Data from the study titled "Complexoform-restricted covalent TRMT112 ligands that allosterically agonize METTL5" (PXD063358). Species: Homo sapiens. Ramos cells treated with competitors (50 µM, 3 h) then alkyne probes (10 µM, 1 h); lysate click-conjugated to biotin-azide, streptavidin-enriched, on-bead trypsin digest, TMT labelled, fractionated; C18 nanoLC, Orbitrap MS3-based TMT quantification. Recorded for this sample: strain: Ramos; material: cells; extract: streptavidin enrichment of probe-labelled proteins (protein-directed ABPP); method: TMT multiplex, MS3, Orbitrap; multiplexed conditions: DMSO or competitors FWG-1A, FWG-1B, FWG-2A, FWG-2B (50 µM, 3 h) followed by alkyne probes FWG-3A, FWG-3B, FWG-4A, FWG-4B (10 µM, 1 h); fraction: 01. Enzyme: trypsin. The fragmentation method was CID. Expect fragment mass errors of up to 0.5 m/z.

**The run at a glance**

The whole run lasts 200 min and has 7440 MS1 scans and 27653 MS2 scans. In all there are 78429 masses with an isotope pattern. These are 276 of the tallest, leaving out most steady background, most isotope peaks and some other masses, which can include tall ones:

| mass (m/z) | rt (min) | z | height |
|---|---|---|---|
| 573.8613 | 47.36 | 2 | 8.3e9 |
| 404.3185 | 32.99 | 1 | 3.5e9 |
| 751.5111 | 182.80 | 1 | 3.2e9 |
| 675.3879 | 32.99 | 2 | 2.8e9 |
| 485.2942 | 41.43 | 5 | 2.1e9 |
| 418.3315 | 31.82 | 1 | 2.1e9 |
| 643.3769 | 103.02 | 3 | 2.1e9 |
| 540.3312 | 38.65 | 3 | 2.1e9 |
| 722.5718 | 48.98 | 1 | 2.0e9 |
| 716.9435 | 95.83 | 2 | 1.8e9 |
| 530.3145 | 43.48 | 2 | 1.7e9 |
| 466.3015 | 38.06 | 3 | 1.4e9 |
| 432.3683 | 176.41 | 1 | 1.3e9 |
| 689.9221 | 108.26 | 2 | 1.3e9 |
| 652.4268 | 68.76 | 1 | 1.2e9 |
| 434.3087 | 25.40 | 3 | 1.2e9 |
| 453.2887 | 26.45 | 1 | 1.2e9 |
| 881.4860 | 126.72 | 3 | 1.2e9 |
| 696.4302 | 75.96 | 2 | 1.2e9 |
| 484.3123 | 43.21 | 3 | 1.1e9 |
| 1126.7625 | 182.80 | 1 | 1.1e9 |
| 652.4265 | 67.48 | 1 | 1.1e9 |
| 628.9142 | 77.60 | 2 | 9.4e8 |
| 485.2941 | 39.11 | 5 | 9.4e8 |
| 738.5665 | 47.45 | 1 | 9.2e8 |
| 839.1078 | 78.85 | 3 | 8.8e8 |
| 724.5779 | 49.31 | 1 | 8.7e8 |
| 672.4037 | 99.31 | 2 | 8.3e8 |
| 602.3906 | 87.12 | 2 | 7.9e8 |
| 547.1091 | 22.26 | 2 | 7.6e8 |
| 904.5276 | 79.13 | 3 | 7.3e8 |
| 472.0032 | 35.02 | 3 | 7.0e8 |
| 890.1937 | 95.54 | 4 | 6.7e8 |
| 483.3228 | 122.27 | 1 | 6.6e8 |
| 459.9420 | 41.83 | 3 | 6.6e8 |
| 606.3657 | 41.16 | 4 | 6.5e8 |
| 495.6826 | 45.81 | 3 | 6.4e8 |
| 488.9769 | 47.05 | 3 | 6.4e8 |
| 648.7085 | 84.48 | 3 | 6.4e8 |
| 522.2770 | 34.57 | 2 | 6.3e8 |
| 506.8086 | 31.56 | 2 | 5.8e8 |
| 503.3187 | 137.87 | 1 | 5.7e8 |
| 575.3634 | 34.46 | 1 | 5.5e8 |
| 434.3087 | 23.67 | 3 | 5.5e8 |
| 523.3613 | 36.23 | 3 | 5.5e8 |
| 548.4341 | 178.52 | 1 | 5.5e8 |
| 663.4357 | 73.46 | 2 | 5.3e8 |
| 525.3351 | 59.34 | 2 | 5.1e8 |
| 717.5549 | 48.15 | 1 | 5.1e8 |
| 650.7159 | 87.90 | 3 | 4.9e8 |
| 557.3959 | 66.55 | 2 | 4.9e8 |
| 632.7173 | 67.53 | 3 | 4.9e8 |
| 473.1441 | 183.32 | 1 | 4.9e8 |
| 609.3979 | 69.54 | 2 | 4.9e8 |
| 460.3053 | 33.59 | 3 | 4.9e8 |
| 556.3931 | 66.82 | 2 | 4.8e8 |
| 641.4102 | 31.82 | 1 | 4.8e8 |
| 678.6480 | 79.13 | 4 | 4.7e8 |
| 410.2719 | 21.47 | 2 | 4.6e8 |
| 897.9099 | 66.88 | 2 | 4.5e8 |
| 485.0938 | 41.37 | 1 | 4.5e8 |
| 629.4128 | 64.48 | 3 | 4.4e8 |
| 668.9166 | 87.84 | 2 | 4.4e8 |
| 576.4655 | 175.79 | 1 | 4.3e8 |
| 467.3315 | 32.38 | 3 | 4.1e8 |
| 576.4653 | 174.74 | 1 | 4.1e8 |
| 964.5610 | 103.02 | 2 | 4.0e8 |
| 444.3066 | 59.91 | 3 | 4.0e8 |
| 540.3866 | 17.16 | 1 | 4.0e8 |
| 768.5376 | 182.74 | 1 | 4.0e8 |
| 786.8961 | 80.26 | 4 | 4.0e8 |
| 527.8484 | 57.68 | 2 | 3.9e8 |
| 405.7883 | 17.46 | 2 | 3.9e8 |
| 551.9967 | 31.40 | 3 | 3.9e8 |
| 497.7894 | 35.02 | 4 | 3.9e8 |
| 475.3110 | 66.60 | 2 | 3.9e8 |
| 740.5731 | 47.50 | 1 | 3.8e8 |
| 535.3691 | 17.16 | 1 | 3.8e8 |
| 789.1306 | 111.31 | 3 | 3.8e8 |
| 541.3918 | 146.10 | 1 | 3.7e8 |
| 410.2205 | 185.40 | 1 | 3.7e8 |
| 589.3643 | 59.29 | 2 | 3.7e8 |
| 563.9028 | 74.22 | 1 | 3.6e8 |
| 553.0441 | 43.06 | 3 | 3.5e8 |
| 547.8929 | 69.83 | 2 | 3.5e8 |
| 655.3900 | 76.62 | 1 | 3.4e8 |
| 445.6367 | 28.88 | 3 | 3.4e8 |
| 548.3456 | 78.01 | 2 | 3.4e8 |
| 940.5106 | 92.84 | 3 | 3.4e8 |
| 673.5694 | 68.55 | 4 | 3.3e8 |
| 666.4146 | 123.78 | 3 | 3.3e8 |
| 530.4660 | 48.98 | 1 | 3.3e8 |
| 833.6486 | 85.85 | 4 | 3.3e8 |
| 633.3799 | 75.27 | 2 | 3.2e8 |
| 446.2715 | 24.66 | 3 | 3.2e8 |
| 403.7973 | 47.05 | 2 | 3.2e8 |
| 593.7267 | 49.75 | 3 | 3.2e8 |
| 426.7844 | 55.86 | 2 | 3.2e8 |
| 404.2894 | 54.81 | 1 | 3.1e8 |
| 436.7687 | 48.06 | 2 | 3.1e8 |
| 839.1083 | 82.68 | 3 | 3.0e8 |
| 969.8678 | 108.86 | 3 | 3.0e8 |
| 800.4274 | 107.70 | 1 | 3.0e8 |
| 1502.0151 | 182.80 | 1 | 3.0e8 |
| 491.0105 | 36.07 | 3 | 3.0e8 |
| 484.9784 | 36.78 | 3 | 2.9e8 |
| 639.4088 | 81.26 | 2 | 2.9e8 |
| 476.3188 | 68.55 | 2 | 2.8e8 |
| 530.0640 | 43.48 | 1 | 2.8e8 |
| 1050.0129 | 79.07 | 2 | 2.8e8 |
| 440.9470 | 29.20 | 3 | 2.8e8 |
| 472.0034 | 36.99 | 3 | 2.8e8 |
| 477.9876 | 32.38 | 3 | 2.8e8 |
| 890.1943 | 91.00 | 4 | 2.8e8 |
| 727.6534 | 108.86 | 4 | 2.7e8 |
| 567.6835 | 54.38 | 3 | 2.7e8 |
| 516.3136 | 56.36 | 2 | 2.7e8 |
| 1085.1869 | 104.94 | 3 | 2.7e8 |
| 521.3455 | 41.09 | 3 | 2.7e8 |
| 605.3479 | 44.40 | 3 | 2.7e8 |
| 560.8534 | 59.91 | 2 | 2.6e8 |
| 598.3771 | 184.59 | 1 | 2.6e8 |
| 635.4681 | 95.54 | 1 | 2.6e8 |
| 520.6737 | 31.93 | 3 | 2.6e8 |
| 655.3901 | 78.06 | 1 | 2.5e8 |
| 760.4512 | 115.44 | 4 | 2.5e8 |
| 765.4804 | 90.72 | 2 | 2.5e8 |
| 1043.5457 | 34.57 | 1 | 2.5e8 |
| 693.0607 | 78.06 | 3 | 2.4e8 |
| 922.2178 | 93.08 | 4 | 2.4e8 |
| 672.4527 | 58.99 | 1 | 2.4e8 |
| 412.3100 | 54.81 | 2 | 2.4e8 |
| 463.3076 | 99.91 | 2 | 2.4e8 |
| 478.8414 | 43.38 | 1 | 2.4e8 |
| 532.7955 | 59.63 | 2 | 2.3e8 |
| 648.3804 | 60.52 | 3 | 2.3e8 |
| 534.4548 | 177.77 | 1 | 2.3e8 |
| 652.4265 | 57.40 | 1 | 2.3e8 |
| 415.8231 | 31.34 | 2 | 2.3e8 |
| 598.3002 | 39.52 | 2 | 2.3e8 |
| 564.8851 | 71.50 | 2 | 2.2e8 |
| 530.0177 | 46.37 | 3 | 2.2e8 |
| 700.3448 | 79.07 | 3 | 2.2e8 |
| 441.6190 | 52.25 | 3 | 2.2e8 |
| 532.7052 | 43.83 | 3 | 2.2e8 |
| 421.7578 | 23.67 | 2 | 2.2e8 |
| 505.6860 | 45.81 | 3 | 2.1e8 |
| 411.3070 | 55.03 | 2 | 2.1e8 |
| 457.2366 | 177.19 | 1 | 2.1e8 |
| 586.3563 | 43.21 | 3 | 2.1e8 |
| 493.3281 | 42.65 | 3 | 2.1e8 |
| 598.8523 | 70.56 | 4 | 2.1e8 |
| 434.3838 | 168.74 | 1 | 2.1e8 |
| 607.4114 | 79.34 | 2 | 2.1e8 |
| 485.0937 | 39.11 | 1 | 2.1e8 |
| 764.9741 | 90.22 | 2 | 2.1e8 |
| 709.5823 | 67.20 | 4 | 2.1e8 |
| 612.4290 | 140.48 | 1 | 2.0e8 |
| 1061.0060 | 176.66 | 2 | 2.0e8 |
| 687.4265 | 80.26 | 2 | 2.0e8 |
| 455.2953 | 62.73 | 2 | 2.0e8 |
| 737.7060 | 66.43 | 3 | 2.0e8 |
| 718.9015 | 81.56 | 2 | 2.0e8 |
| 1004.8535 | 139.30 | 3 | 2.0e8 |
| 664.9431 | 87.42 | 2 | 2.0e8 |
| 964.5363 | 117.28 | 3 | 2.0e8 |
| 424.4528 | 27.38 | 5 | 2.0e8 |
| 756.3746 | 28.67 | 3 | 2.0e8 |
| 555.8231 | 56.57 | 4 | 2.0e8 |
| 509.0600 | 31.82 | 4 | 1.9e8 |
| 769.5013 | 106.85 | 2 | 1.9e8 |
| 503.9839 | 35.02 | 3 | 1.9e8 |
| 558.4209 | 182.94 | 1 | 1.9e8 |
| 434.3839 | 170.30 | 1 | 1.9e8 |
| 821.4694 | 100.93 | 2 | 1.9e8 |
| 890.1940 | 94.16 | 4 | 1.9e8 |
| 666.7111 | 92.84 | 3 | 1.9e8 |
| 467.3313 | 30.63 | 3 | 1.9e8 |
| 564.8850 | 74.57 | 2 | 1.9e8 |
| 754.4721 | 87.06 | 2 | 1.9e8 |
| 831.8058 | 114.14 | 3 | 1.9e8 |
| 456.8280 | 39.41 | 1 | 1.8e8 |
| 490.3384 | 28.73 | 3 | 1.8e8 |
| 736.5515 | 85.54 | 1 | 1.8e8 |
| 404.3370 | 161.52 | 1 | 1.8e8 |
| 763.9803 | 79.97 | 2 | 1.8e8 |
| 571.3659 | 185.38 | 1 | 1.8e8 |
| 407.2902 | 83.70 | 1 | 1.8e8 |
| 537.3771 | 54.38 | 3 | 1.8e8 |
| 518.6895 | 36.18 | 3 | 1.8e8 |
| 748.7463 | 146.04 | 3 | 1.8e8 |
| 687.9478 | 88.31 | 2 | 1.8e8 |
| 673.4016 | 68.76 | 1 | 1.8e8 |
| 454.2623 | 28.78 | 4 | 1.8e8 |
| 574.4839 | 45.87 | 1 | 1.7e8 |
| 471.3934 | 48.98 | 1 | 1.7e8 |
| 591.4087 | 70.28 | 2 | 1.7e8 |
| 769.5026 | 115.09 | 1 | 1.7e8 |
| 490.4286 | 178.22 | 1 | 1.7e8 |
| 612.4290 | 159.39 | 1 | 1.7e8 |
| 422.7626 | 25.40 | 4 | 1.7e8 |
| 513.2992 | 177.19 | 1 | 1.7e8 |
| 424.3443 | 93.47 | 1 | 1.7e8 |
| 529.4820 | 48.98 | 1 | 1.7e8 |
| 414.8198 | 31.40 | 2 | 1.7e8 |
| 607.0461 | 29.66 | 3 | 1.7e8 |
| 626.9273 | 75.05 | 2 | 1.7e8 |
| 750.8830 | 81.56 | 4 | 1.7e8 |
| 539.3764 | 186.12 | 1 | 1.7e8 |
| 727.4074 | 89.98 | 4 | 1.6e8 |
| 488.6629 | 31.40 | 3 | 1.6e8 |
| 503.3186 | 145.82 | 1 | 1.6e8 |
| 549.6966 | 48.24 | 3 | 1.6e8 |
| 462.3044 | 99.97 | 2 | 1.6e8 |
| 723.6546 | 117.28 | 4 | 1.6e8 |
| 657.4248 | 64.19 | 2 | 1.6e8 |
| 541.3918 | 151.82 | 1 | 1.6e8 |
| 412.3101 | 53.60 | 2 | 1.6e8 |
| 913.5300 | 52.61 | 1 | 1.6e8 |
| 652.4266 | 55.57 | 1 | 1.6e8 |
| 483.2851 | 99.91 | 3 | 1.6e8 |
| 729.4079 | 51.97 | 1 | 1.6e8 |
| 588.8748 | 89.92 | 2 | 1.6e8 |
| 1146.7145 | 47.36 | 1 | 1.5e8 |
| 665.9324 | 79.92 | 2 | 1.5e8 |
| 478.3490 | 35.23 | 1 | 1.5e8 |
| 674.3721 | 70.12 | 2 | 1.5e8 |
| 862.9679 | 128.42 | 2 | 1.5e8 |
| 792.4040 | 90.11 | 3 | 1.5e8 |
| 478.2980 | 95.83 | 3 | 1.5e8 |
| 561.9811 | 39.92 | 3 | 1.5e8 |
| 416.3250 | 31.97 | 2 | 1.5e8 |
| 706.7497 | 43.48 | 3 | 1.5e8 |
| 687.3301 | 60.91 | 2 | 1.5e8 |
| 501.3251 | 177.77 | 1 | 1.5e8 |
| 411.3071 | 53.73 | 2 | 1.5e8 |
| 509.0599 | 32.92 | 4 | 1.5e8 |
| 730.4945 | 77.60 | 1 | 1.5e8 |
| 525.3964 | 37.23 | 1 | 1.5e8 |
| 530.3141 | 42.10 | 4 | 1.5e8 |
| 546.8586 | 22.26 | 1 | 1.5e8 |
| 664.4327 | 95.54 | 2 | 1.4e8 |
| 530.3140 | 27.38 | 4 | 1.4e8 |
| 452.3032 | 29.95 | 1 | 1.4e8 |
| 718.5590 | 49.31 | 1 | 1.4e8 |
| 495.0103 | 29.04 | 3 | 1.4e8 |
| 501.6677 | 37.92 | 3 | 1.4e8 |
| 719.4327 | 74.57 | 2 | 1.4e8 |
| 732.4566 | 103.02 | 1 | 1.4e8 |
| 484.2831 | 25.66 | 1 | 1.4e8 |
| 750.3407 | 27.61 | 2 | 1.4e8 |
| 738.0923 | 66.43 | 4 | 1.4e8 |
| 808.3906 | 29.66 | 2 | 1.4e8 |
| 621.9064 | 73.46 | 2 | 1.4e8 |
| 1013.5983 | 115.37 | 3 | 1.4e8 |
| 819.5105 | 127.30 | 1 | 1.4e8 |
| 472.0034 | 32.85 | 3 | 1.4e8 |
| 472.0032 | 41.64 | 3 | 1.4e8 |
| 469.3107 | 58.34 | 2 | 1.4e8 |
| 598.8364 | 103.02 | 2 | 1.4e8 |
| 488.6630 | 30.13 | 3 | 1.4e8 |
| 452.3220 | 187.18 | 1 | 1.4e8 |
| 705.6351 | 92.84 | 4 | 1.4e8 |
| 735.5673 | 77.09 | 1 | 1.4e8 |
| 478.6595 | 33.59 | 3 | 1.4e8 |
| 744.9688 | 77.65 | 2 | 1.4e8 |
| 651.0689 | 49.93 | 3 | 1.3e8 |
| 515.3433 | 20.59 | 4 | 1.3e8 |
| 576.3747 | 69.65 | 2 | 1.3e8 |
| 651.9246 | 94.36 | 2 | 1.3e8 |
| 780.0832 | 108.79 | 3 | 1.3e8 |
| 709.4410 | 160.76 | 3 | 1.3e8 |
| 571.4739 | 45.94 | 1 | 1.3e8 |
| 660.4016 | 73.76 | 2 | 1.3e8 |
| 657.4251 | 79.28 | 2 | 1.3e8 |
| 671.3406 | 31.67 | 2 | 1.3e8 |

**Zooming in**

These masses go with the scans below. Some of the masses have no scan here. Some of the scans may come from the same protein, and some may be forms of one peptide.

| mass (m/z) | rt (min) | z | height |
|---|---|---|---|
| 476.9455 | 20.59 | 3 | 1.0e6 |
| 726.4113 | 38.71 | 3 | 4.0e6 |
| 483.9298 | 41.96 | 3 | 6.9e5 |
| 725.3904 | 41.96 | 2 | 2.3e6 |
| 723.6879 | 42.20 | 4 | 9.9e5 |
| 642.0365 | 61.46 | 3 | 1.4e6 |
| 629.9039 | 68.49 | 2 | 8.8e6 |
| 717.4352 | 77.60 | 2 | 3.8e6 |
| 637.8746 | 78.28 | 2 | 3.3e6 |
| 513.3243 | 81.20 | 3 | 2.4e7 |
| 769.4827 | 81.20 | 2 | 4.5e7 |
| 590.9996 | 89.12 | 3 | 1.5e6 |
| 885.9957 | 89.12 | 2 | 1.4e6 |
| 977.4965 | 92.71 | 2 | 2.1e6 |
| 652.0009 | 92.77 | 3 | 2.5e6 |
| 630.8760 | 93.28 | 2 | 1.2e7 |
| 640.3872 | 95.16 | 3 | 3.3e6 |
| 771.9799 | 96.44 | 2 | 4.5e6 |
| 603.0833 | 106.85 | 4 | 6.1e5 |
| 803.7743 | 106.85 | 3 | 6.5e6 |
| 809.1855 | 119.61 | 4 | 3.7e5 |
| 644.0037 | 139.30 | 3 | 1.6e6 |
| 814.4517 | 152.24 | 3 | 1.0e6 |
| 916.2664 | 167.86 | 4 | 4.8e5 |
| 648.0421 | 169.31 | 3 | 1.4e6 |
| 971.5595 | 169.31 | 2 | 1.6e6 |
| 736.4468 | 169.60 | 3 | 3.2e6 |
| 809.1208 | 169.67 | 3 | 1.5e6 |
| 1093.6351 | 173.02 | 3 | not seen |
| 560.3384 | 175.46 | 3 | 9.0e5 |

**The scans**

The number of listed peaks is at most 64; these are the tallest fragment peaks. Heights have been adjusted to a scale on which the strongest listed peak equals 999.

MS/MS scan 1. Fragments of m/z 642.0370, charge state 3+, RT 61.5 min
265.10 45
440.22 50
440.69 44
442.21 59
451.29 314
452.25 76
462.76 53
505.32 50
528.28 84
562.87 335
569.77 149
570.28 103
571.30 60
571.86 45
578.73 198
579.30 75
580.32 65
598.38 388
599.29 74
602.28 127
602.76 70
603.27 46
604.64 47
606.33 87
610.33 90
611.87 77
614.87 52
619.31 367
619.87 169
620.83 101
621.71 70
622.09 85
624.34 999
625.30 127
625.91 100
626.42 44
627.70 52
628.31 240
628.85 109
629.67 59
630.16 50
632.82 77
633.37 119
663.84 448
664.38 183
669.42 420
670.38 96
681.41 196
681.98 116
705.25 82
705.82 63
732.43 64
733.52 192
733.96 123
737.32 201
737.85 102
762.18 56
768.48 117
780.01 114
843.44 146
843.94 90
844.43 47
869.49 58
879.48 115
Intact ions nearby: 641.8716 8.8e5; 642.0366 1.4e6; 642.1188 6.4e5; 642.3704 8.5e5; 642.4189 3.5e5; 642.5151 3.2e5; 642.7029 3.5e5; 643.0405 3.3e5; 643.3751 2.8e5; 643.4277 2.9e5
Proposed sequence: (tmtpro)-HPLTGGGMTVAFK(tmtpro) (very strong, 99%)
Protein: Squalene monooxygenase (SQLE, Q14534)
Assignments: a3 at 624.34, b11++ at 663.84, y3 at 669.42, y2 at 598.38, b10-H2O++ at 619.31, y1 at 451.29, b12++ at 737.32, b9++ at 578.73, b9-H2O++ at 569.77, y4 at 768.48, y3 13C at 670.38, b8++ at 528.28, y1 13C at 452.25, y2 13C at 599.29, b1 at 442.21, y5 at 869.49, b7++ at 462.76

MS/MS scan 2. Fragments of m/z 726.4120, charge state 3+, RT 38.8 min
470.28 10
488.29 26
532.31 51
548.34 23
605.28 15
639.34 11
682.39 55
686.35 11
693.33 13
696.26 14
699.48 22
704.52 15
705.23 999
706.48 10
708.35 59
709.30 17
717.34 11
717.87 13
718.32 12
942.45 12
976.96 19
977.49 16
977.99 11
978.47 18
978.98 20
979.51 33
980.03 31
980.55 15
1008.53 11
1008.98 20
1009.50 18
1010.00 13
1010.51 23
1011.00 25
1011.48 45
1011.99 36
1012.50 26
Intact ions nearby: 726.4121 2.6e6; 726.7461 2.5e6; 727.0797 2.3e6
Proposed sequence: (tmtpro)-GAM(ox)IIYTSGTTGRPK(tmtpro) (strong, 90%)
Protein: Malonate--CoA ligase ACSF3, mitochondrial (ACSF3, Q4G176)
Assignments: y2 at 548.34

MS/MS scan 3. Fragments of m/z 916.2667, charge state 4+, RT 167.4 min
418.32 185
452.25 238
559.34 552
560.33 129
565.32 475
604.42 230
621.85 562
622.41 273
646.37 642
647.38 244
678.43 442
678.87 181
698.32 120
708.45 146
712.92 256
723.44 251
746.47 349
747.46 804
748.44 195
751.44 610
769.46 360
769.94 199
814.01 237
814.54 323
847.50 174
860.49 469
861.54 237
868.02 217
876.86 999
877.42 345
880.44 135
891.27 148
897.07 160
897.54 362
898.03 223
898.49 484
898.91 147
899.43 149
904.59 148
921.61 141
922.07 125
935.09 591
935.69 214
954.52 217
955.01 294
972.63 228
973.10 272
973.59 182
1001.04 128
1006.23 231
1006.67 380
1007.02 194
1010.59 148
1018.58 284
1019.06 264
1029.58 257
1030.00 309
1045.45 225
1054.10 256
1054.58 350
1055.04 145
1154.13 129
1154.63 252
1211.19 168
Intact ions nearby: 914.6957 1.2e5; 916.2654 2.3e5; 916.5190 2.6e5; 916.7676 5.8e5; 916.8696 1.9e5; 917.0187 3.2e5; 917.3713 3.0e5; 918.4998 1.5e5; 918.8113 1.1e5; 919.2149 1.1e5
Proposed sequence: (tmtpro)-SLGALTGPQLLSLAQSPAGSHVLDAILTSPSVTR (strong, 90%)
Protein: Nucleolar protein 9 (NOP9, Q86U38)
Assignments: y7 at 747.46, y6 at 646.37, y5 at 559.34, y8 at 860.49, b5 at 746.47, y19++ at 955.01, y20++ at 1018.58, y21++ at 1054.10, y6 13C at 647.38, y8 13C at 861.54, y7 13C at 748.44, b6 at 847.50, b7 at 904.59, y23++ at 1154.13, y5 13C at 560.33

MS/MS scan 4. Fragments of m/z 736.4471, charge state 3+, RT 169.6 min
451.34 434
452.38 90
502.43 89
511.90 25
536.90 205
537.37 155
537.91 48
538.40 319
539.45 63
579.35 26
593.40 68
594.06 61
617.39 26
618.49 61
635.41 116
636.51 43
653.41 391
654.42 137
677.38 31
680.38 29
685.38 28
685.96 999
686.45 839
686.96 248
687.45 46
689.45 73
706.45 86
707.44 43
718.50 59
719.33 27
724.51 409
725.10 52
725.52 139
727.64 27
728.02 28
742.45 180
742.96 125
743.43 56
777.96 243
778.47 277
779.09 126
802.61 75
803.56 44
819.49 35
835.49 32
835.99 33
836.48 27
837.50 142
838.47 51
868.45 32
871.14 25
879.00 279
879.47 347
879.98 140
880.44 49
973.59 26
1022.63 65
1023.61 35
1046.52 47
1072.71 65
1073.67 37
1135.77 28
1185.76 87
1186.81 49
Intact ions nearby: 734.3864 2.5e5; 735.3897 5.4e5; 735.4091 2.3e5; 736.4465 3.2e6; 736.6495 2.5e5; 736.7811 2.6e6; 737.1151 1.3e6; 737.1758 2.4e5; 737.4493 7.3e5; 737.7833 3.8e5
Proposed sequence: (tmtpro)-SLLALGNVINALADSK(tmtpro) (very strong, 99%)
Protein: Kinesin-like protein KIF18A (KIF18A, Q8NI77)
Assignments: b11++ at 685.96, y1 at 451.34, y4 at 724.51, y3 at 653.41, b15++ at 879.47, y2 at 538.40, b13++ at 778.47, b8++ at 536.90, b12++ at 742.45, y5 at 837.50, y3 13C at 654.42, y3-H2O at 635.41, y1 13C at 452.38, b9 at 1185.76, y4-H2O at 706.45, b5 at 802.61, b4 at 689.45, b9++ at 593.40, y7 at 1022.63, b8 at 1072.71, y2 13C at 539.45, b3 at 618.49, y5 13C at 838.47, b9 13C at 1186.81, b5 13C at 803.56, y3-H2O 13C at 636.51, b8 13C at 1073.67, y7 13C at 1023.61, y5-H2O at 819.49, b14++ at 835.49, y8 at 1135.77, b7 at 973.59

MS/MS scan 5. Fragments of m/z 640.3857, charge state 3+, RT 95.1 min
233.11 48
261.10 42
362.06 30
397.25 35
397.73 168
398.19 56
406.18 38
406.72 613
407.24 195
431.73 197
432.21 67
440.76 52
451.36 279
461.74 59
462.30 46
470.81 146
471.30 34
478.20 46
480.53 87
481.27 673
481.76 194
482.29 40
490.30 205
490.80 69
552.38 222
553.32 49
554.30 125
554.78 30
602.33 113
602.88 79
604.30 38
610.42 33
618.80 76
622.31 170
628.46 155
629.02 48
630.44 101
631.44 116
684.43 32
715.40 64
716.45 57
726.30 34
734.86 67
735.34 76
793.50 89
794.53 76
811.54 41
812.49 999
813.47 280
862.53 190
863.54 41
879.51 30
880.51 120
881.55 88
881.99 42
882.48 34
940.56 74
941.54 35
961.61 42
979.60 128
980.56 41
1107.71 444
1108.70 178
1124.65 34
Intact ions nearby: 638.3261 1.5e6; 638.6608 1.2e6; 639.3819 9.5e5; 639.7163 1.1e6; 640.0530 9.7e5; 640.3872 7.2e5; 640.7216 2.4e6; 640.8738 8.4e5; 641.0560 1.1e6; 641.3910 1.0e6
Proposed sequence: (tmtpro)-VLIYSVQPYTK(tmtpro) (very strong, 99%)
Protein: Signal transducer and activator of transcription 2 (STAT2, P52630)
Assignments: y4 at 812.49, b6-H2O++ at 481.27, y4++ at 406.72, b7 at 1107.71, y4 13C at 813.47, y1 at 451.36, y2 at 552.38, b6++ at 490.30, b5-H2O++ at 431.73, b5-H2O at 862.53, b7 13C at 1108.70, y5++ at 470.81, b6 at 979.60, b7++ at 554.30, b5 at 880.51, b3 at 630.44, b4 at 793.50, b5 13C at 881.55, b8++ at 602.88, y5 at 940.56, y3 at 715.40, b5++ at 440.76, y2 13C at 553.32, b6-H2O at 961.61, b6 13C at 980.56, b5-H2O 13C at 863.54, y5 13C at 941.54, b9++ at 684.43

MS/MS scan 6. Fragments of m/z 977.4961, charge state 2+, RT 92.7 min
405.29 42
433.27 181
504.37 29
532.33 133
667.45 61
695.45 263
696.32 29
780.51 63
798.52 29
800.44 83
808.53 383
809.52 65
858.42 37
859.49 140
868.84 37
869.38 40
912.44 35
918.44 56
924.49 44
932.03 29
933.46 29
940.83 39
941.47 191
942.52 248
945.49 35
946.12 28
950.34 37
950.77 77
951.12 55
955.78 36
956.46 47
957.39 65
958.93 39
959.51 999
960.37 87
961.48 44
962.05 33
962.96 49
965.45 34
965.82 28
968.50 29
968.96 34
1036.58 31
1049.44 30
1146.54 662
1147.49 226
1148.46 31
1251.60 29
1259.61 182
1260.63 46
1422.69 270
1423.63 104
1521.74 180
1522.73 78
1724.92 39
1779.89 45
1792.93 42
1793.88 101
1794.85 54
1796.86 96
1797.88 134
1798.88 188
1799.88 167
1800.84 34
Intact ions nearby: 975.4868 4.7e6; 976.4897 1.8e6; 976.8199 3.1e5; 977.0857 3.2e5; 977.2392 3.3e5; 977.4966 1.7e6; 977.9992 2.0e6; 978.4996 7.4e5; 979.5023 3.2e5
Proposed sequence: (tmtpro)-QVYLPMSYC(cam)YAVR (very strong, 99%)
Protein: Lanosterol synthase (LSS, P48449)
Assignments: y9 at 1146.54, b4 at 808.53, y11 at 1422.69, b3 at 695.45, y9 13C at 1147.49, y10 at 1259.61, b1 at 433.27, y12 at 1521.74, b2 at 532.33, y11 13C at 1423.63, y12 13C at 1522.73, b4 13C at 809.52, a4 at 780.51, a3 at 667.45, y7 at 918.44, y10 13C at 1260.63, b12 at 1779.89, a1 at 405.29, b6 at 1036.58, y8 at 1049.44, b3 13C at 696.32, a2 at 504.37, prec-H2O++ at 968.50

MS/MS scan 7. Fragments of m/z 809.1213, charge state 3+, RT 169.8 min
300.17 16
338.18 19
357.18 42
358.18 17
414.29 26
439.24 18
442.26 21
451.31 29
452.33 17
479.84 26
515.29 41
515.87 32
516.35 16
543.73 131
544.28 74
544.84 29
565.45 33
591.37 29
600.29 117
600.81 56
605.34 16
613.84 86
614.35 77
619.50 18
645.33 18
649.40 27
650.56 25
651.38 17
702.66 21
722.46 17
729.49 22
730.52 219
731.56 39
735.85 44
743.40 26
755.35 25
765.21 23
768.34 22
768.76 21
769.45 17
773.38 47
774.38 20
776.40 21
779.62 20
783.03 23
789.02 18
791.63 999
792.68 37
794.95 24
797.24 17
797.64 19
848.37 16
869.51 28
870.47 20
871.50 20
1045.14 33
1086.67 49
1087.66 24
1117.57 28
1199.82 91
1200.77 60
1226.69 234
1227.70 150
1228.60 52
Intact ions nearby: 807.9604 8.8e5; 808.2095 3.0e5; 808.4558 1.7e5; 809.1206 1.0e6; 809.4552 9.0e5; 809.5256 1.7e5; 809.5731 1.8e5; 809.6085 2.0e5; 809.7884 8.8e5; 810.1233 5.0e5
Proposed sequence: (tmtpro)-IAAGLPMAGIPFLTTDLTYR (strong, 90%)
Protein: Transmembrane protein 126A (TMEM126A, Q9H061)
Assignments: y10 at 1226.69, b5 at 730.52, y10 13C at 1227.70, b9++ at 543.73, b10++ at 600.29, b10 at 1199.82, y10++ at 613.84, b10 13C at 1200.77, b9 at 1086.67, b5 13C at 731.56, y9++ at 565.45, y7 at 869.51, b9 13C at 1087.66, y6 at 768.34, y7 13C at 870.47

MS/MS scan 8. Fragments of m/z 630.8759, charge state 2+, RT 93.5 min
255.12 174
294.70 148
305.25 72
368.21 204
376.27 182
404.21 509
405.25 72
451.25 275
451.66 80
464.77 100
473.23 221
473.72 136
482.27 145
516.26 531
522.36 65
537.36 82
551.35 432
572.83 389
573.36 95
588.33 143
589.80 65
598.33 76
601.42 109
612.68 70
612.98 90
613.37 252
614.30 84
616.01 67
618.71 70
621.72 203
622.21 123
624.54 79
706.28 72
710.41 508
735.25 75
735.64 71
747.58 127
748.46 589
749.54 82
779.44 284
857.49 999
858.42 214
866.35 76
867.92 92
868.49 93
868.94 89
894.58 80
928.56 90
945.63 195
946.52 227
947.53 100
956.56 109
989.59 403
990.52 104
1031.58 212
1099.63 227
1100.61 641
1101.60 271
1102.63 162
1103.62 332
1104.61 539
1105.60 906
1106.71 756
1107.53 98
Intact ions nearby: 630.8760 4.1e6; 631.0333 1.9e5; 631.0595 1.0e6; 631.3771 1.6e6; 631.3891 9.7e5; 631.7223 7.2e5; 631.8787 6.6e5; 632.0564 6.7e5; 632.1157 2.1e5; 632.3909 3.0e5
Proposed sequence: (tmtpro)-VFPMPLPR (very strong, 98%)
Protein: Condensin complex subunit 2 (NCAPH, Q15003)
Assignments: y7 at 857.49, b1 at 404.21, y6 at 710.41, b2 at 551.35, b6 at 989.59, b4 at 779.44, y5 at 613.37, y7 13C at 858.42, y3-NH3 at 368.21, a1 at 376.27, y2-NH3 at 255.12, y4 at 482.27, b6 13C at 990.52, y5 13C at 614.30, b1 13C at 405.25

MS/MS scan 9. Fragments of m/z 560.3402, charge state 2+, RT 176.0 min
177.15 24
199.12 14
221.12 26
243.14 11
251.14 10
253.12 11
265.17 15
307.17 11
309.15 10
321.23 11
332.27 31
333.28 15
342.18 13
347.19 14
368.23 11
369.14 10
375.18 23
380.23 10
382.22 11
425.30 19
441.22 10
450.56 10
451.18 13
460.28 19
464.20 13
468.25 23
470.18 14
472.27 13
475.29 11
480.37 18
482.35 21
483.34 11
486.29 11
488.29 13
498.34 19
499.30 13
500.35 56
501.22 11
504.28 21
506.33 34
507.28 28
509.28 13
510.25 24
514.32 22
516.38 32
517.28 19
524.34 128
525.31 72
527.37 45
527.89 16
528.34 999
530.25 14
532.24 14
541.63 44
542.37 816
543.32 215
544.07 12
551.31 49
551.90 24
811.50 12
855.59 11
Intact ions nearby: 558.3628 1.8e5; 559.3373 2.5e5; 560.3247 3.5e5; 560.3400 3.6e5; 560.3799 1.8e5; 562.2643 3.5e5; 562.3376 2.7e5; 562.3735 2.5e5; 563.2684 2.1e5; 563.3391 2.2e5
Proposed sequence: unidentified

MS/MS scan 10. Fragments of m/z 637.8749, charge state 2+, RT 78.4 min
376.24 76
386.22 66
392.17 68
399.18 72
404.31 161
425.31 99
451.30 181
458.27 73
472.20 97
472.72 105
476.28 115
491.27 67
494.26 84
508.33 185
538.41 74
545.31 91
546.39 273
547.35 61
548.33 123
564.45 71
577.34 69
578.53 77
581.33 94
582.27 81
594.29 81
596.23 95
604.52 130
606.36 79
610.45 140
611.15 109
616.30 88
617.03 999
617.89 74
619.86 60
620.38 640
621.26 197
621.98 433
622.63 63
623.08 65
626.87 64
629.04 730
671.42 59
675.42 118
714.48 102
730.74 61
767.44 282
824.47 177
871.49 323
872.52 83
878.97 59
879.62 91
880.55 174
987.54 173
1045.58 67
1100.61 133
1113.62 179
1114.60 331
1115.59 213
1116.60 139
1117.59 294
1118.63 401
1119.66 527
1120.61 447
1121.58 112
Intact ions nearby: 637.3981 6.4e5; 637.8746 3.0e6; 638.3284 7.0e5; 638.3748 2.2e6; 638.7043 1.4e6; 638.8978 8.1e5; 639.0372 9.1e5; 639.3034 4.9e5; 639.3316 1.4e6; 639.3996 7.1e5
Proposed sequence: (tmtpro)-VSLYGYLR (very strong, 99%)
Protein: Ribosome biogenesis protein BMS1 homolog (BMS1, Q14692)
Assignments: prec-H2O++ at 629.04, y7 at 871.49, b4 at 767.44, y4 at 508.33, y3 at 451.30, b5 at 824.47, b6 at 987.54, b1 at 404.31, b7 at 1100.61, b3 at 604.52, y7 13C at 872.52, a1 at 376.24, y5 at 671.42

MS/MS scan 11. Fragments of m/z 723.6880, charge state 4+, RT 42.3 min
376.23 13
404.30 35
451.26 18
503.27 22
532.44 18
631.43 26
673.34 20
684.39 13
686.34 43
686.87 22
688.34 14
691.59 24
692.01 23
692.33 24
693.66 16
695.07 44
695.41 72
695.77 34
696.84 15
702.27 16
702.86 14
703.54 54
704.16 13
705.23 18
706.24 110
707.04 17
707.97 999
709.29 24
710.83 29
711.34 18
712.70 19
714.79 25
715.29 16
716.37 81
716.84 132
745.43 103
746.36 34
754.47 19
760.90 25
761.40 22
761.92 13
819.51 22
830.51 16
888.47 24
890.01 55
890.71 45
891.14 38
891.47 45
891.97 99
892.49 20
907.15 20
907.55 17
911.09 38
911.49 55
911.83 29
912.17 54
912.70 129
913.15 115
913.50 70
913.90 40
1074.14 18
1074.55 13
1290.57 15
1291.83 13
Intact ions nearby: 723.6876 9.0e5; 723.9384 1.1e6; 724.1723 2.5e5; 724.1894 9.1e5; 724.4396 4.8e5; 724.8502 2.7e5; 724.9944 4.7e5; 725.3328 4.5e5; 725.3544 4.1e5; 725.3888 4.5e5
Proposed sequence: (tmtpro)-VVQNPPK(tmtpro)PVM(ox)TTRPTAVK(tmtpro) (strong, 90%)
Protein: Formin-binding protein 4 (FNBP4, Q8N3X1)
Assignments: y14+++ at 716.84, b4 at 745.43, b1 at 404.30, b4 13C at 746.36, b3 at 631.43, y11++ at 760.90, b2 at 503.27, y5 at 819.51

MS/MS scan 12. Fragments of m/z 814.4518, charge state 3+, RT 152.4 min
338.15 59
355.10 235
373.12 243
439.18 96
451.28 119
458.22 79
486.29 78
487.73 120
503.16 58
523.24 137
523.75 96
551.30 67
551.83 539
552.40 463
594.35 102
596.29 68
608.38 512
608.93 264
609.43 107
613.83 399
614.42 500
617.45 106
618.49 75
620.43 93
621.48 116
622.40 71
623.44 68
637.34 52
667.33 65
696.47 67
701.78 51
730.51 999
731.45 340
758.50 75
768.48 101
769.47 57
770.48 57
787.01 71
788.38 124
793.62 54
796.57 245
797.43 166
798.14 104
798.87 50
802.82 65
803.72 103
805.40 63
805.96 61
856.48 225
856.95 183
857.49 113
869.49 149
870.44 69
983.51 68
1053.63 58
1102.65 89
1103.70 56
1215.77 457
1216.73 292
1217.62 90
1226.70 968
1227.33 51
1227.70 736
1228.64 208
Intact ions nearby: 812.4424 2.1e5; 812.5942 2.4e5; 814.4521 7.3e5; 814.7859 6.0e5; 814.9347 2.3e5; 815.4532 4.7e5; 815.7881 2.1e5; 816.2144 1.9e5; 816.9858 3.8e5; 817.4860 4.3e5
Against scan 7, the neutral mass is about 15.99 Da heavier. The peaks in common include scan 7's y6, y7, y10 and y10++. Shifted by that mass, divided by the ion's charge: scan 7's b9 to 1102.65, b9++ to 551.83, b10 to 1215.77, b10++ to 608.38.
Proposed sequence: (tmtpro)-IAAGLPM(ox)AGIPFLTTDLTYR (very strong, 99%)
Protein: Transmembrane protein 126A (TMEM126A, Q9H061)
Assignments: b5 or b12++ at 730.51, y10 at 1226.70, b9++ at 551.83, b10++ at 608.38, y4 at 552.40, b10 at 1215.77, y10++ at 613.83, b10 13C at 1216.73, y15++ at 856.48, y7 at 869.49, b4 at 617.45, y6 at 768.48, y3 at 439.18, b9 at 1102.65, b13++ at 787.01, y7 13C at 870.44, y5 at 667.33, y2 at 338.15, y6 13C at 769.47, b9 13C at 1103.70

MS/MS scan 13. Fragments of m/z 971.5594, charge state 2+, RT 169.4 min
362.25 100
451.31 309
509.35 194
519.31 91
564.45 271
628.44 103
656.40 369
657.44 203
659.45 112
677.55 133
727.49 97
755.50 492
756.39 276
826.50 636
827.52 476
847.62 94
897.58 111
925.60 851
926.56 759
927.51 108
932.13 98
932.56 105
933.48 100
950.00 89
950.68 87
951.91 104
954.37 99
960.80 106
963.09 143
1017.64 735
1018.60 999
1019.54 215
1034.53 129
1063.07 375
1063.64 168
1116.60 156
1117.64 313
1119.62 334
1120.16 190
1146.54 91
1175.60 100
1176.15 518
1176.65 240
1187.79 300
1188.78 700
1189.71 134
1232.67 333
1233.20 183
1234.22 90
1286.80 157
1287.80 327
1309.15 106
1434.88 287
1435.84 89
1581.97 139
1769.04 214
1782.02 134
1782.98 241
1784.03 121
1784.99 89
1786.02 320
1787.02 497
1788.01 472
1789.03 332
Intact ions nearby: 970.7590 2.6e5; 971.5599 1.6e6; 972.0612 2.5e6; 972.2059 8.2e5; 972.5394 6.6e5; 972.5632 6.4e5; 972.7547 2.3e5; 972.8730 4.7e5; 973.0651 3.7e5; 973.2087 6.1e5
Proposed sequence: (tmtpro)-GFFVAVPVAVTFLDR (strong, 90%)
Protein: Mitochondrial inner membrane protease subunit 2 (IMMP2L, Q96T52)
Assignments: b6 at 925.60, y9 at 1017.64, b5 at 826.50, b4 at 755.50, b3 at 656.40, y11 at 1187.79, b4 13C at 756.39, b3 13C at 657.44, b2 at 509.35, y12 at 1286.80, y10 at 1116.60, a6 at 897.58, a3 at 628.44, b1 at 362.25, a4 at 727.49

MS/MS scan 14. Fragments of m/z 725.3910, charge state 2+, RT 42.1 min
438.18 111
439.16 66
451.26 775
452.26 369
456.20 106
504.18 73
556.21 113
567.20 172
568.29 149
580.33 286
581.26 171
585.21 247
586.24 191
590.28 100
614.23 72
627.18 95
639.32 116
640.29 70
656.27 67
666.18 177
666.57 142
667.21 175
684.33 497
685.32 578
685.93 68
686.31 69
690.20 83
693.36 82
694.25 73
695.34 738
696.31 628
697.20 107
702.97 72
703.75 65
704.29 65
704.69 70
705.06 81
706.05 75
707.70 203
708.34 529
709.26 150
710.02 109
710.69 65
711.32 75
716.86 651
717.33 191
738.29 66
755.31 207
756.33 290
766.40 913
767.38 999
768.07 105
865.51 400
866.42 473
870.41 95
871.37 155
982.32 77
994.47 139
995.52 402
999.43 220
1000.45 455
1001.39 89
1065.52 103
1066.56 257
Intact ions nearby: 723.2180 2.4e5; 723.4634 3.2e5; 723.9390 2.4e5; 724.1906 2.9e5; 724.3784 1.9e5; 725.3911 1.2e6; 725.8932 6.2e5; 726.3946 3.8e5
Proposed sequence: EAALAEVADEK(tmtpro) (very strong, 99%)
Protein: Condensin complex subunit 2 (NCAPH, Q15003)
Assignments: y4 at 766.40, y1 at 451.26, y3 at 695.34, b7 at 684.33, y5 at 865.51, y2 at 580.33, b6 at 585.21, b10 at 999.43, b8 at 755.31, b6-H2O at 567.20, y6 at 994.47, b5-H2O at 438.18, b5 at 456.20, y7 at 1065.52, b9 at 870.41, a7 at 656.27, b8-NH3 at 738.29

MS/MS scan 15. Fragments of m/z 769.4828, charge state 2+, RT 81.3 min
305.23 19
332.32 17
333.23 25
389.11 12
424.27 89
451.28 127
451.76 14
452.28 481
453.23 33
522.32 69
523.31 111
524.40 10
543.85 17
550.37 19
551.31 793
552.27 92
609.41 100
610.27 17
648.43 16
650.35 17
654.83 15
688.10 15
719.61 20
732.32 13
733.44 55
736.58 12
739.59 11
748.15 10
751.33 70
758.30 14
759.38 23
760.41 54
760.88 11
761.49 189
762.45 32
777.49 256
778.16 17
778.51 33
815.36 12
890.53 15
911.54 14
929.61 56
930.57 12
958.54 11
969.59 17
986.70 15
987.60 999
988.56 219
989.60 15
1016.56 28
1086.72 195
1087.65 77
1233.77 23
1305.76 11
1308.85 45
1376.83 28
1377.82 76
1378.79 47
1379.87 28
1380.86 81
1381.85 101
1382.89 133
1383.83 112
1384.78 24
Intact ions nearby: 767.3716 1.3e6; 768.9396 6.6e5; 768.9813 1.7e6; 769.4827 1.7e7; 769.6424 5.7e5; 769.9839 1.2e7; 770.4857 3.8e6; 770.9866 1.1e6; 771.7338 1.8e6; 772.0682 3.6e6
Proposed sequence: (tmtpro)-FVPLPASAK(tmtpro) (very strong, 99%)
Protein: Tapasin (TAPBP, O15533)
Assignments: y7 at 987.60, b2 at 551.31, b1 at 452.28, y5 at 777.49, y7 13C at 988.56, y8 at 1086.72, b4 at 761.49, y1 at 451.28, a2 at 523.31, y3 at 609.41, b2 13C at 552.27, a1 at 424.27, b8 at 1087.65, y2 at 522.32, b6 at 929.61, a4 at 733.44, b1 13C at 453.23, b4 13C at 762.45, b7 at 1016.56, y5-H2O at 759.38, y3 13C at 610.27, b6 13C at 930.57

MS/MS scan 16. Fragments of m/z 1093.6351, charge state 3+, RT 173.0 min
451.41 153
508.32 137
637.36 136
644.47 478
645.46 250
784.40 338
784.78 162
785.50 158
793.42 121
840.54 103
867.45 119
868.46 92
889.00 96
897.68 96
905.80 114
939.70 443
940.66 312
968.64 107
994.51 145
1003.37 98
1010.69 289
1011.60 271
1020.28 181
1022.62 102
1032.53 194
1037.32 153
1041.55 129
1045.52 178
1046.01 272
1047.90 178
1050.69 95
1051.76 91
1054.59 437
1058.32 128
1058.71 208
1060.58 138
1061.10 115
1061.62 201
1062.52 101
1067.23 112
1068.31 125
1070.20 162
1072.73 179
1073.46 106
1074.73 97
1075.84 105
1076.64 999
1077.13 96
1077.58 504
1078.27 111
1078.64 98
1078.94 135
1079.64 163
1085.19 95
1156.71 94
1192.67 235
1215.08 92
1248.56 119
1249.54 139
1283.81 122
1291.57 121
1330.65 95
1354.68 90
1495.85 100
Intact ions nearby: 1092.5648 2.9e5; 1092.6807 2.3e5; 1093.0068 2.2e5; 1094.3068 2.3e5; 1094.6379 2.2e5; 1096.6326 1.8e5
Proposed sequence: (tmtpro)-LLIPVVPGVDSLNSAM(ox)AASILLFEGK(tmtpro) (strong, 90%)
Protein: rRNA methyltransferase 3, mitochondrial (MRM3, Q9HC36)
Assignments: b3 at 644.47, b6 at 939.70, y4 at 784.40, b6 13C at 940.66, y6 at 1010.69, b3 13C at 645.46, y1 at 451.41, y2 at 508.32, y3 at 637.36, b19++ at 1078.94, b22++ at 1248.56, b5 at 840.54, y5 at 897.68

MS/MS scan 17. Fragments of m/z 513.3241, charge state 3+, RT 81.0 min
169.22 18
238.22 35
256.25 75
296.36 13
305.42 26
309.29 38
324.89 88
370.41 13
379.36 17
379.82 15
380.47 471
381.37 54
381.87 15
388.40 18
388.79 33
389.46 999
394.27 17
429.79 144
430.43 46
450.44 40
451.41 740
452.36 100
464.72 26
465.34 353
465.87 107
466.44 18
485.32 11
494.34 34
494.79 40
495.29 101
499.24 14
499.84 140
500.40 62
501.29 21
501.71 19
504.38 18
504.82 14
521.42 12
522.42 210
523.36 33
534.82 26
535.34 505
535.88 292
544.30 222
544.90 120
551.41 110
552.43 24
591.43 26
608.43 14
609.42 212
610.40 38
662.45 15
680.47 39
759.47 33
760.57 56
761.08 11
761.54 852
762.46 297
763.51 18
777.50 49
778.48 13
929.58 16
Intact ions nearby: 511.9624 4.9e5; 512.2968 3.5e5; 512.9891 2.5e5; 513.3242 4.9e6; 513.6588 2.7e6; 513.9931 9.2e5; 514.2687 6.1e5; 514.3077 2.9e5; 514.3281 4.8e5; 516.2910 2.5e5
The same neutral mass as scan 15, at another charge and at about the same time. Recurring here: scan 15's b2, b4, b6, y1, y2, y3 and y5.
Proposed sequence: (tmtpro)-FVPLPASAK(tmtpro) (very strong, 99%)
Protein: Tapasin (TAPBP, O15533)
Assignments: y5++ at 389.46, b4 at 761.54, y1 at 451.41, y5-H2O++ at 380.47, b6++ at 465.34, b4 13C at 762.46, b8++ or y8++ at 544.30, y3 at 609.42, y2 at 522.42, b5++ at 429.79, b7-H2O++ at 499.84, b2 at 551.41, b3++ at 324.89, y5-NH3 at 760.57, y5 at 777.50, y4 at 680.47, y3 13C at 610.40, y7++ at 494.34, y5-H2O at 759.47, y3++ at 305.42, y3-H2O at 591.43, b2 13C at 552.43, b6 at 929.58, y5 13C at 778.48

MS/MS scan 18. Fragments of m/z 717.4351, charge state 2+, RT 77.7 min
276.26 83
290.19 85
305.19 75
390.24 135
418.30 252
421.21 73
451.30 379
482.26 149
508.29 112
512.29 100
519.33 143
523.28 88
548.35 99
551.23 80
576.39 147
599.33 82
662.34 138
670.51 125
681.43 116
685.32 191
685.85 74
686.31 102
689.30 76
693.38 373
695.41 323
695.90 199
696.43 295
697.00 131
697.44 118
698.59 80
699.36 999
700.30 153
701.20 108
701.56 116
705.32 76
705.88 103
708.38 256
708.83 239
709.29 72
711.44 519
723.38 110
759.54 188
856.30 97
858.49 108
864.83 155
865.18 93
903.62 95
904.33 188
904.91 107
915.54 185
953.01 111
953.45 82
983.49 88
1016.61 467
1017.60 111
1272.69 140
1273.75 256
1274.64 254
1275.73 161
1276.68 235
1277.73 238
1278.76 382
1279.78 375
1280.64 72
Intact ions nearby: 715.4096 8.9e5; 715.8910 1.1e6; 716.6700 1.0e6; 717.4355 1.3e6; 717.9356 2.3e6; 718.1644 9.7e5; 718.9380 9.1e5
Proposed sequence: (tmtpro)-LTGFPYK(tmtpro) (very strong, 98%)
Protein: Ribosome biogenesis protein BMS1 homolog (BMS1, Q14692)
Assignments: y3 at 711.44, y6 at 1016.61, y1 at 451.30, y3-H2O at 693.38, a4 at 695.41, prec-H2O++ at 708.38, b1 at 418.30, y5 at 915.54, b3 at 576.39, b2 at 519.33, a1 at 390.24, y6 13C at 1017.60, b4 at 723.38, y4 at 858.49, a3 at 548.35, b6 at 983.49, b4-H2O at 705.32

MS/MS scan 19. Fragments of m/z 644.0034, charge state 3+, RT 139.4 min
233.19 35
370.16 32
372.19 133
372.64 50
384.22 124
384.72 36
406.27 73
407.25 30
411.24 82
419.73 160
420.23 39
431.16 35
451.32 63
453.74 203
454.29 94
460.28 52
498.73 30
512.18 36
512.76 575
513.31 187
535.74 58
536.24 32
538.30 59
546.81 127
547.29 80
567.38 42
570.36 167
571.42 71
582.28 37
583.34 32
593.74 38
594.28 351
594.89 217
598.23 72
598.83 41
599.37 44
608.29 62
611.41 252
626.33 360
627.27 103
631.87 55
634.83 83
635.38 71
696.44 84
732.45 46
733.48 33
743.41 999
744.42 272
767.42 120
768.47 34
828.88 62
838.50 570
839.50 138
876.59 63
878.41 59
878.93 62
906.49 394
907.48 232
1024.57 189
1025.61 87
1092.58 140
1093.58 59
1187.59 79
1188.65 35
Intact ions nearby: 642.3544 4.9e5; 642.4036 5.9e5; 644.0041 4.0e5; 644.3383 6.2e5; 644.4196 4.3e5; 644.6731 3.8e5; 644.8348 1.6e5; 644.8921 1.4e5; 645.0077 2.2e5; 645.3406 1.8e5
Proposed sequence: (tmtpro)-YVEAAWYPWWVR (very strong, 99%)
Protein: Valine--tRNA ligase, mitochondrial (VARS2, Q5ST30)
Assignments: y5 at 743.41, b6++ at 512.76, b5 at 838.50, y6 at 906.49, b7++ at 594.28, y5 13C at 744.42, y6 13C at 907.48, y6++ at 453.74, b6 at 1024.57, b5++ at 419.73, y7 at 1092.58, b5 13C at 839.50, y5++ at 372.19, y7++ at 546.81, b4++ at 384.22, b4 at 767.42, b6 13C at 1025.61, b3 at 696.44, b7 at 1187.59, b10++ at 828.88, y7 13C at 1093.58, b11++ at 878.41, y3 at 460.28, b2 at 567.38, y8++ at 582.28, b7 13C at 1188.65, b4 13C at 768.47

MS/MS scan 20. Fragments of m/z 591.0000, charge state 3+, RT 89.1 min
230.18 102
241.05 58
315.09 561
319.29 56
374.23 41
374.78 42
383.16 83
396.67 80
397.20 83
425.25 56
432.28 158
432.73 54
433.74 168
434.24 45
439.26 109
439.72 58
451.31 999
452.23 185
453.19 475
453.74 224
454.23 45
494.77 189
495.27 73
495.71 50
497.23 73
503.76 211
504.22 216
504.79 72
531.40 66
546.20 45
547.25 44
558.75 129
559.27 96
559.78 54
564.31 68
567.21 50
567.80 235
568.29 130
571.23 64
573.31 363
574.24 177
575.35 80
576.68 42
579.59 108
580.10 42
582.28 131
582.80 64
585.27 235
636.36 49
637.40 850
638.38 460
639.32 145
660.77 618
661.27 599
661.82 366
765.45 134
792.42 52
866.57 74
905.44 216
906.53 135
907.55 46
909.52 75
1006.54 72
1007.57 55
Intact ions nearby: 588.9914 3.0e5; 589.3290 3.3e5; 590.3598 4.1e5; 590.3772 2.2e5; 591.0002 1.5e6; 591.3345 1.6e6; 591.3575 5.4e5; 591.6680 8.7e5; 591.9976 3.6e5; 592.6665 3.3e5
Proposed sequence: (tmtpro)-WM(ox)PGITQWK(tmtpro) (very strong, 98%)
Protein: RNA cytosine C(5)-methyltransferase NSUN2 (NSUN2, Q08J23)
Assignments: y1 at 451.31, y2 at 637.40, b8++ at 660.77, b5++ at 453.19, prec-H2O+++ at 585.27, b6++ at 504.22, b5 at 905.44, b6-H2O++ at 494.77, y1 13C at 452.23, y4++ at 433.74, b5 13C at 906.53, y3 at 765.45, b7++ at 568.29, y3++ at 383.16, b4++ at 397.20, y4 at 866.57, b6 at 1006.54, y2++ at 319.29, b6 13C at 1007.57, b4 at 792.42

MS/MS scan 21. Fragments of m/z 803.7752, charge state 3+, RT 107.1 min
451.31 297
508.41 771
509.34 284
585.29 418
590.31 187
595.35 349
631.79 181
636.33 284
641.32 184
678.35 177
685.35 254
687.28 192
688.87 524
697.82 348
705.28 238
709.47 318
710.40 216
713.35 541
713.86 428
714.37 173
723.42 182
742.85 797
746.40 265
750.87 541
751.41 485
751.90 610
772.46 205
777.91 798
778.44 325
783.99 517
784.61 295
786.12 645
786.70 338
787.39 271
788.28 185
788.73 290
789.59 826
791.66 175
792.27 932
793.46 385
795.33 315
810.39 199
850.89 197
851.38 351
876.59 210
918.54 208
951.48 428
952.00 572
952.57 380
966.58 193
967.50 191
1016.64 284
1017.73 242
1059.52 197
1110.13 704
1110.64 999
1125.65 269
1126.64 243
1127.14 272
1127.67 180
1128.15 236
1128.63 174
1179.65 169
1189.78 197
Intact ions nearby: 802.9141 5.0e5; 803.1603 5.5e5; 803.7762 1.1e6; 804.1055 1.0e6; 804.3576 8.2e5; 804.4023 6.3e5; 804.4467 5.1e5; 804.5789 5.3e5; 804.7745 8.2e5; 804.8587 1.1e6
Proposed sequence: (tmtpro)-GQNWLIYTYGVTNSGK(tmtpro) (very strong, 99%)
Protein: Kinesin-like protein KIF20A (KIF20A, O95235)
Assignments: y2 at 508.41, b10++ at 750.87, b14++ at 951.48, b12++ at 851.38, y3 at 595.35, y10++ at 697.82, y4 at 709.47, y1 at 451.31, y2 13C at 509.34, b6 at 1016.64, b4-H2O at 772.46, y5 at 810.39, y7 at 966.58, b8++ at 641.32, b11-H2O++ at 791.66, b7 at 1179.65

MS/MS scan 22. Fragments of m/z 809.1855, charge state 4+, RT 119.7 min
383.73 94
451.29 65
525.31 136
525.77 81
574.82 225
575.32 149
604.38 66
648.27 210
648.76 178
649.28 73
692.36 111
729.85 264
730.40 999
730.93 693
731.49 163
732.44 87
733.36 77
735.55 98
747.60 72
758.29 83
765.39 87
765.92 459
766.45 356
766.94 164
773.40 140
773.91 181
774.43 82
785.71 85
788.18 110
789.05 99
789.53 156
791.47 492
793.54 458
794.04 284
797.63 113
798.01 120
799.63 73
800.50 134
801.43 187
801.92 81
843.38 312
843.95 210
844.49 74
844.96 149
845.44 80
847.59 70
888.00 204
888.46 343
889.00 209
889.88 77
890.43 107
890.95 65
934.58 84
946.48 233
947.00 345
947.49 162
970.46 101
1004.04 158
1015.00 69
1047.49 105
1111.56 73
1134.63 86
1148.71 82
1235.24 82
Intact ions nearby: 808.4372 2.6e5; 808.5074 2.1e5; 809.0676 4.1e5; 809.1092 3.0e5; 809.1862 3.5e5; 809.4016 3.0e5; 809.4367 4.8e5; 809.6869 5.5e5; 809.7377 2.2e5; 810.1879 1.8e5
Proposed sequence: (tmtpro)-LSLQTMAVFYSSAAPRPVDEPAM(ox)K(tmtpro) (strong, 90%)
Protein: Mediator of RNA polymerase II transcription subunit 16 (MED16, Q9Y2X0)
Assignments: y10++ at 730.40, y11++ at 765.92, y4 at 766.45, b13-H2O++ at 843.38, b14++ at 888.00, y12++ at 801.43, y15++ at 970.46, y4++ at 383.73, b8 at 1148.71, y13++ at 845.44, b5 at 847.59, b16++ at 1015.00, y1 at 451.29

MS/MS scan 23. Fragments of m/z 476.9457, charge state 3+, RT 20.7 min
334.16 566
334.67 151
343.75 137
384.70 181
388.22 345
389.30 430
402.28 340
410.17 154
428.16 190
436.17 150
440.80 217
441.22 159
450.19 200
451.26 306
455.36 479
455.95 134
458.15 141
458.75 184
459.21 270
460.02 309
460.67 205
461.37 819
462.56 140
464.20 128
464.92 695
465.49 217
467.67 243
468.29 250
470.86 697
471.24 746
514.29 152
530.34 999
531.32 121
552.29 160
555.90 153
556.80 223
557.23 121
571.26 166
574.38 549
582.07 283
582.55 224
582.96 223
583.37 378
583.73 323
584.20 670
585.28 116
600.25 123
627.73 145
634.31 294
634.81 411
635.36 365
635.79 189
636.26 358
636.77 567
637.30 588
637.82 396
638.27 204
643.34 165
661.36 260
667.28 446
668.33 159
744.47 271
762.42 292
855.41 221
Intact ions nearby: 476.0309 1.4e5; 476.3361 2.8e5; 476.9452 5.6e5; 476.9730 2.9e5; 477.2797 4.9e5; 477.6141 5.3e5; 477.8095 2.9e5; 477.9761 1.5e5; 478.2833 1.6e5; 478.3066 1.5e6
Proposed sequence: (tmtpro)-GVLSTHQNIR (very strong, 99%)
Protein: Malonate--CoA ligase ACSF3, mitochondrial (ACSF3, Q4G176)
Assignments: y4 at 530.34, b2 at 461.37, prec-H2O+++ at 471.24, b3 at 574.38, y5 at 667.28, y3 at 402.28, b5 at 762.42, b5-H2O at 744.47, b4 at 661.36, y7 at 855.41, b6++ at 450.19, y7++ at 428.16, y6++ at 384.70, b8++ at 571.26, y5 13C at 668.33, b7++ at 514.29, y5++ at 334.67, b2 13C at 462.56, y4 13C at 531.32

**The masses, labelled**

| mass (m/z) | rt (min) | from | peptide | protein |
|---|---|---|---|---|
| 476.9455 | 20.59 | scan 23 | (tmtpro)-GVLSTHQNIR | ACSF3 |
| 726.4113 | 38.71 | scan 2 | (tmtpro)-GAM(ox)IIYTSGTTGRPK(tmtpro) | ACSF3 |
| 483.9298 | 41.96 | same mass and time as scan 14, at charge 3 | EAALAEVADEK(tmtpro) | NCAPH |
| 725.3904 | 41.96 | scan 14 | EAALAEVADEK(tmtpro) | NCAPH |
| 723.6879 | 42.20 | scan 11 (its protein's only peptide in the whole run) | (tmtpro)-VVQNPPK(tmtpro)PVM(ox)TTRPTAVK(tmtpro) | FNBP4 (rests on one peptide) |
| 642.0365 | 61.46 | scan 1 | (tmtpro)-HPLTGGGMTVAFK(tmtpro) | SQLE |
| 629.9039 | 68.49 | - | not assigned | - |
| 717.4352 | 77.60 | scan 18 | (tmtpro)-LTGFPYK(tmtpro) | BMS1 |
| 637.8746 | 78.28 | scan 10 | (tmtpro)-VSLYGYLR | BMS1 |
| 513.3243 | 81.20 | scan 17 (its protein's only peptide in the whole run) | (tmtpro)-FVPLPASAK(tmtpro) | TAPBP (rests on one peptide) |
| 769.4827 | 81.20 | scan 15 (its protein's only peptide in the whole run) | (tmtpro)-FVPLPASAK(tmtpro) | TAPBP (rests on one peptide) |
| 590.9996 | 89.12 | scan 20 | (tmtpro)-WM(ox)PGITQWK(tmtpro) | NSUN2 |
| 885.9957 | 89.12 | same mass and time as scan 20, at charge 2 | (tmtpro)-WM(ox)PGITQWK(tmtpro) | NSUN2 |
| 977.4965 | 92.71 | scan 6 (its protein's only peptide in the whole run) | (tmtpro)-QVYLPMSYC(cam)YAVR | LSS (rests on one peptide) |
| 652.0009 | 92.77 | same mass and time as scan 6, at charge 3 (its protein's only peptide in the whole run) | (tmtpro)-QVYLPMSYC(cam)YAVR | LSS (rests on one peptide) |
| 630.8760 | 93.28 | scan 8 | (tmtpro)-VFPMPLPR | NCAPH |
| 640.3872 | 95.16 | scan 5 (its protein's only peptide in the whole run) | (tmtpro)-VLIYSVQPYTK(tmtpro) | STAT2 (rests on one peptide) |
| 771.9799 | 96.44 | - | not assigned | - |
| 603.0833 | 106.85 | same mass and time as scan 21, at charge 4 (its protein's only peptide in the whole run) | (tmtpro)-GQNWLIYTYGVTNSGK(tmtpro) | KIF20A (rests on one peptide) |
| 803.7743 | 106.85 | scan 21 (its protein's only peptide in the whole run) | (tmtpro)-GQNWLIYTYGVTNSGK(tmtpro) | KIF20A (rests on one peptide) |
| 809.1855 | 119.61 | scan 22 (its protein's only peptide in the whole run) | (tmtpro)-LSLQTMAVFYSSAAPRPVDEPAM(ox)K(tmtpro) | MED16 (rests on one peptide) |
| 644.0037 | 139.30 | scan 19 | (tmtpro)-YVEAAWYPWWVR | VARS2 |
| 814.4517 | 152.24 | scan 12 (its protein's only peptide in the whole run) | (tmtpro)-IAAGLPM(ox)AGIPFLTTDLTYR | TMEM126A (rests on one peptide) |
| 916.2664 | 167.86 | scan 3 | (tmtpro)-SLGALTGPQLLSLAQSPAGSHVLDAILTSPSVTR | NOP9 |
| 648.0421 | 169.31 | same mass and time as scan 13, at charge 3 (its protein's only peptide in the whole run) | (tmtpro)-GFFVAVPVAVTFLDR | IMMP2L (rests on one peptide) |
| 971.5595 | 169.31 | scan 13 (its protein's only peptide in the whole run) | (tmtpro)-GFFVAVPVAVTFLDR | IMMP2L (rests on one peptide) |
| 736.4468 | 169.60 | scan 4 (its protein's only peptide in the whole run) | (tmtpro)-SLLALGNVINALADSK(tmtpro) | KIF18A (rests on one peptide) |
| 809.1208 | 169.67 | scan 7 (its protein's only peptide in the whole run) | (tmtpro)-IAAGLPMAGIPFLTTDLTYR | TMEM126A (rests on one peptide) |
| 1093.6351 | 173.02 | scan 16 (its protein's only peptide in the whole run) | (tmtpro)-LLIPVVPGVDSLNSAM(ox)AASILLFEGK(tmtpro) | MRM3 (rests on one peptide) |
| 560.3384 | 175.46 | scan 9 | not assigned | - |

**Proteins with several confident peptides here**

- Scans 2 and 23: 2 peptides of Malonate--CoA ligase ACSF3, mitochondrial (ACSF3, Q4G176). These scans cover residues 196-220 of its 576 residues.
- Scans 8 and 14: 2 peptides of Condensin complex subunit 2 (NCAPH, Q15003). These scans cover residues 33-40 and 675-685 of its 741 residues.
- Scans 10 and 18: 2 peptides of Ribosome biogenesis protein BMS1 homolog (BMS1, Q14692). These scans cover residues 280-287 and 1029-1035 of its 1282 residues.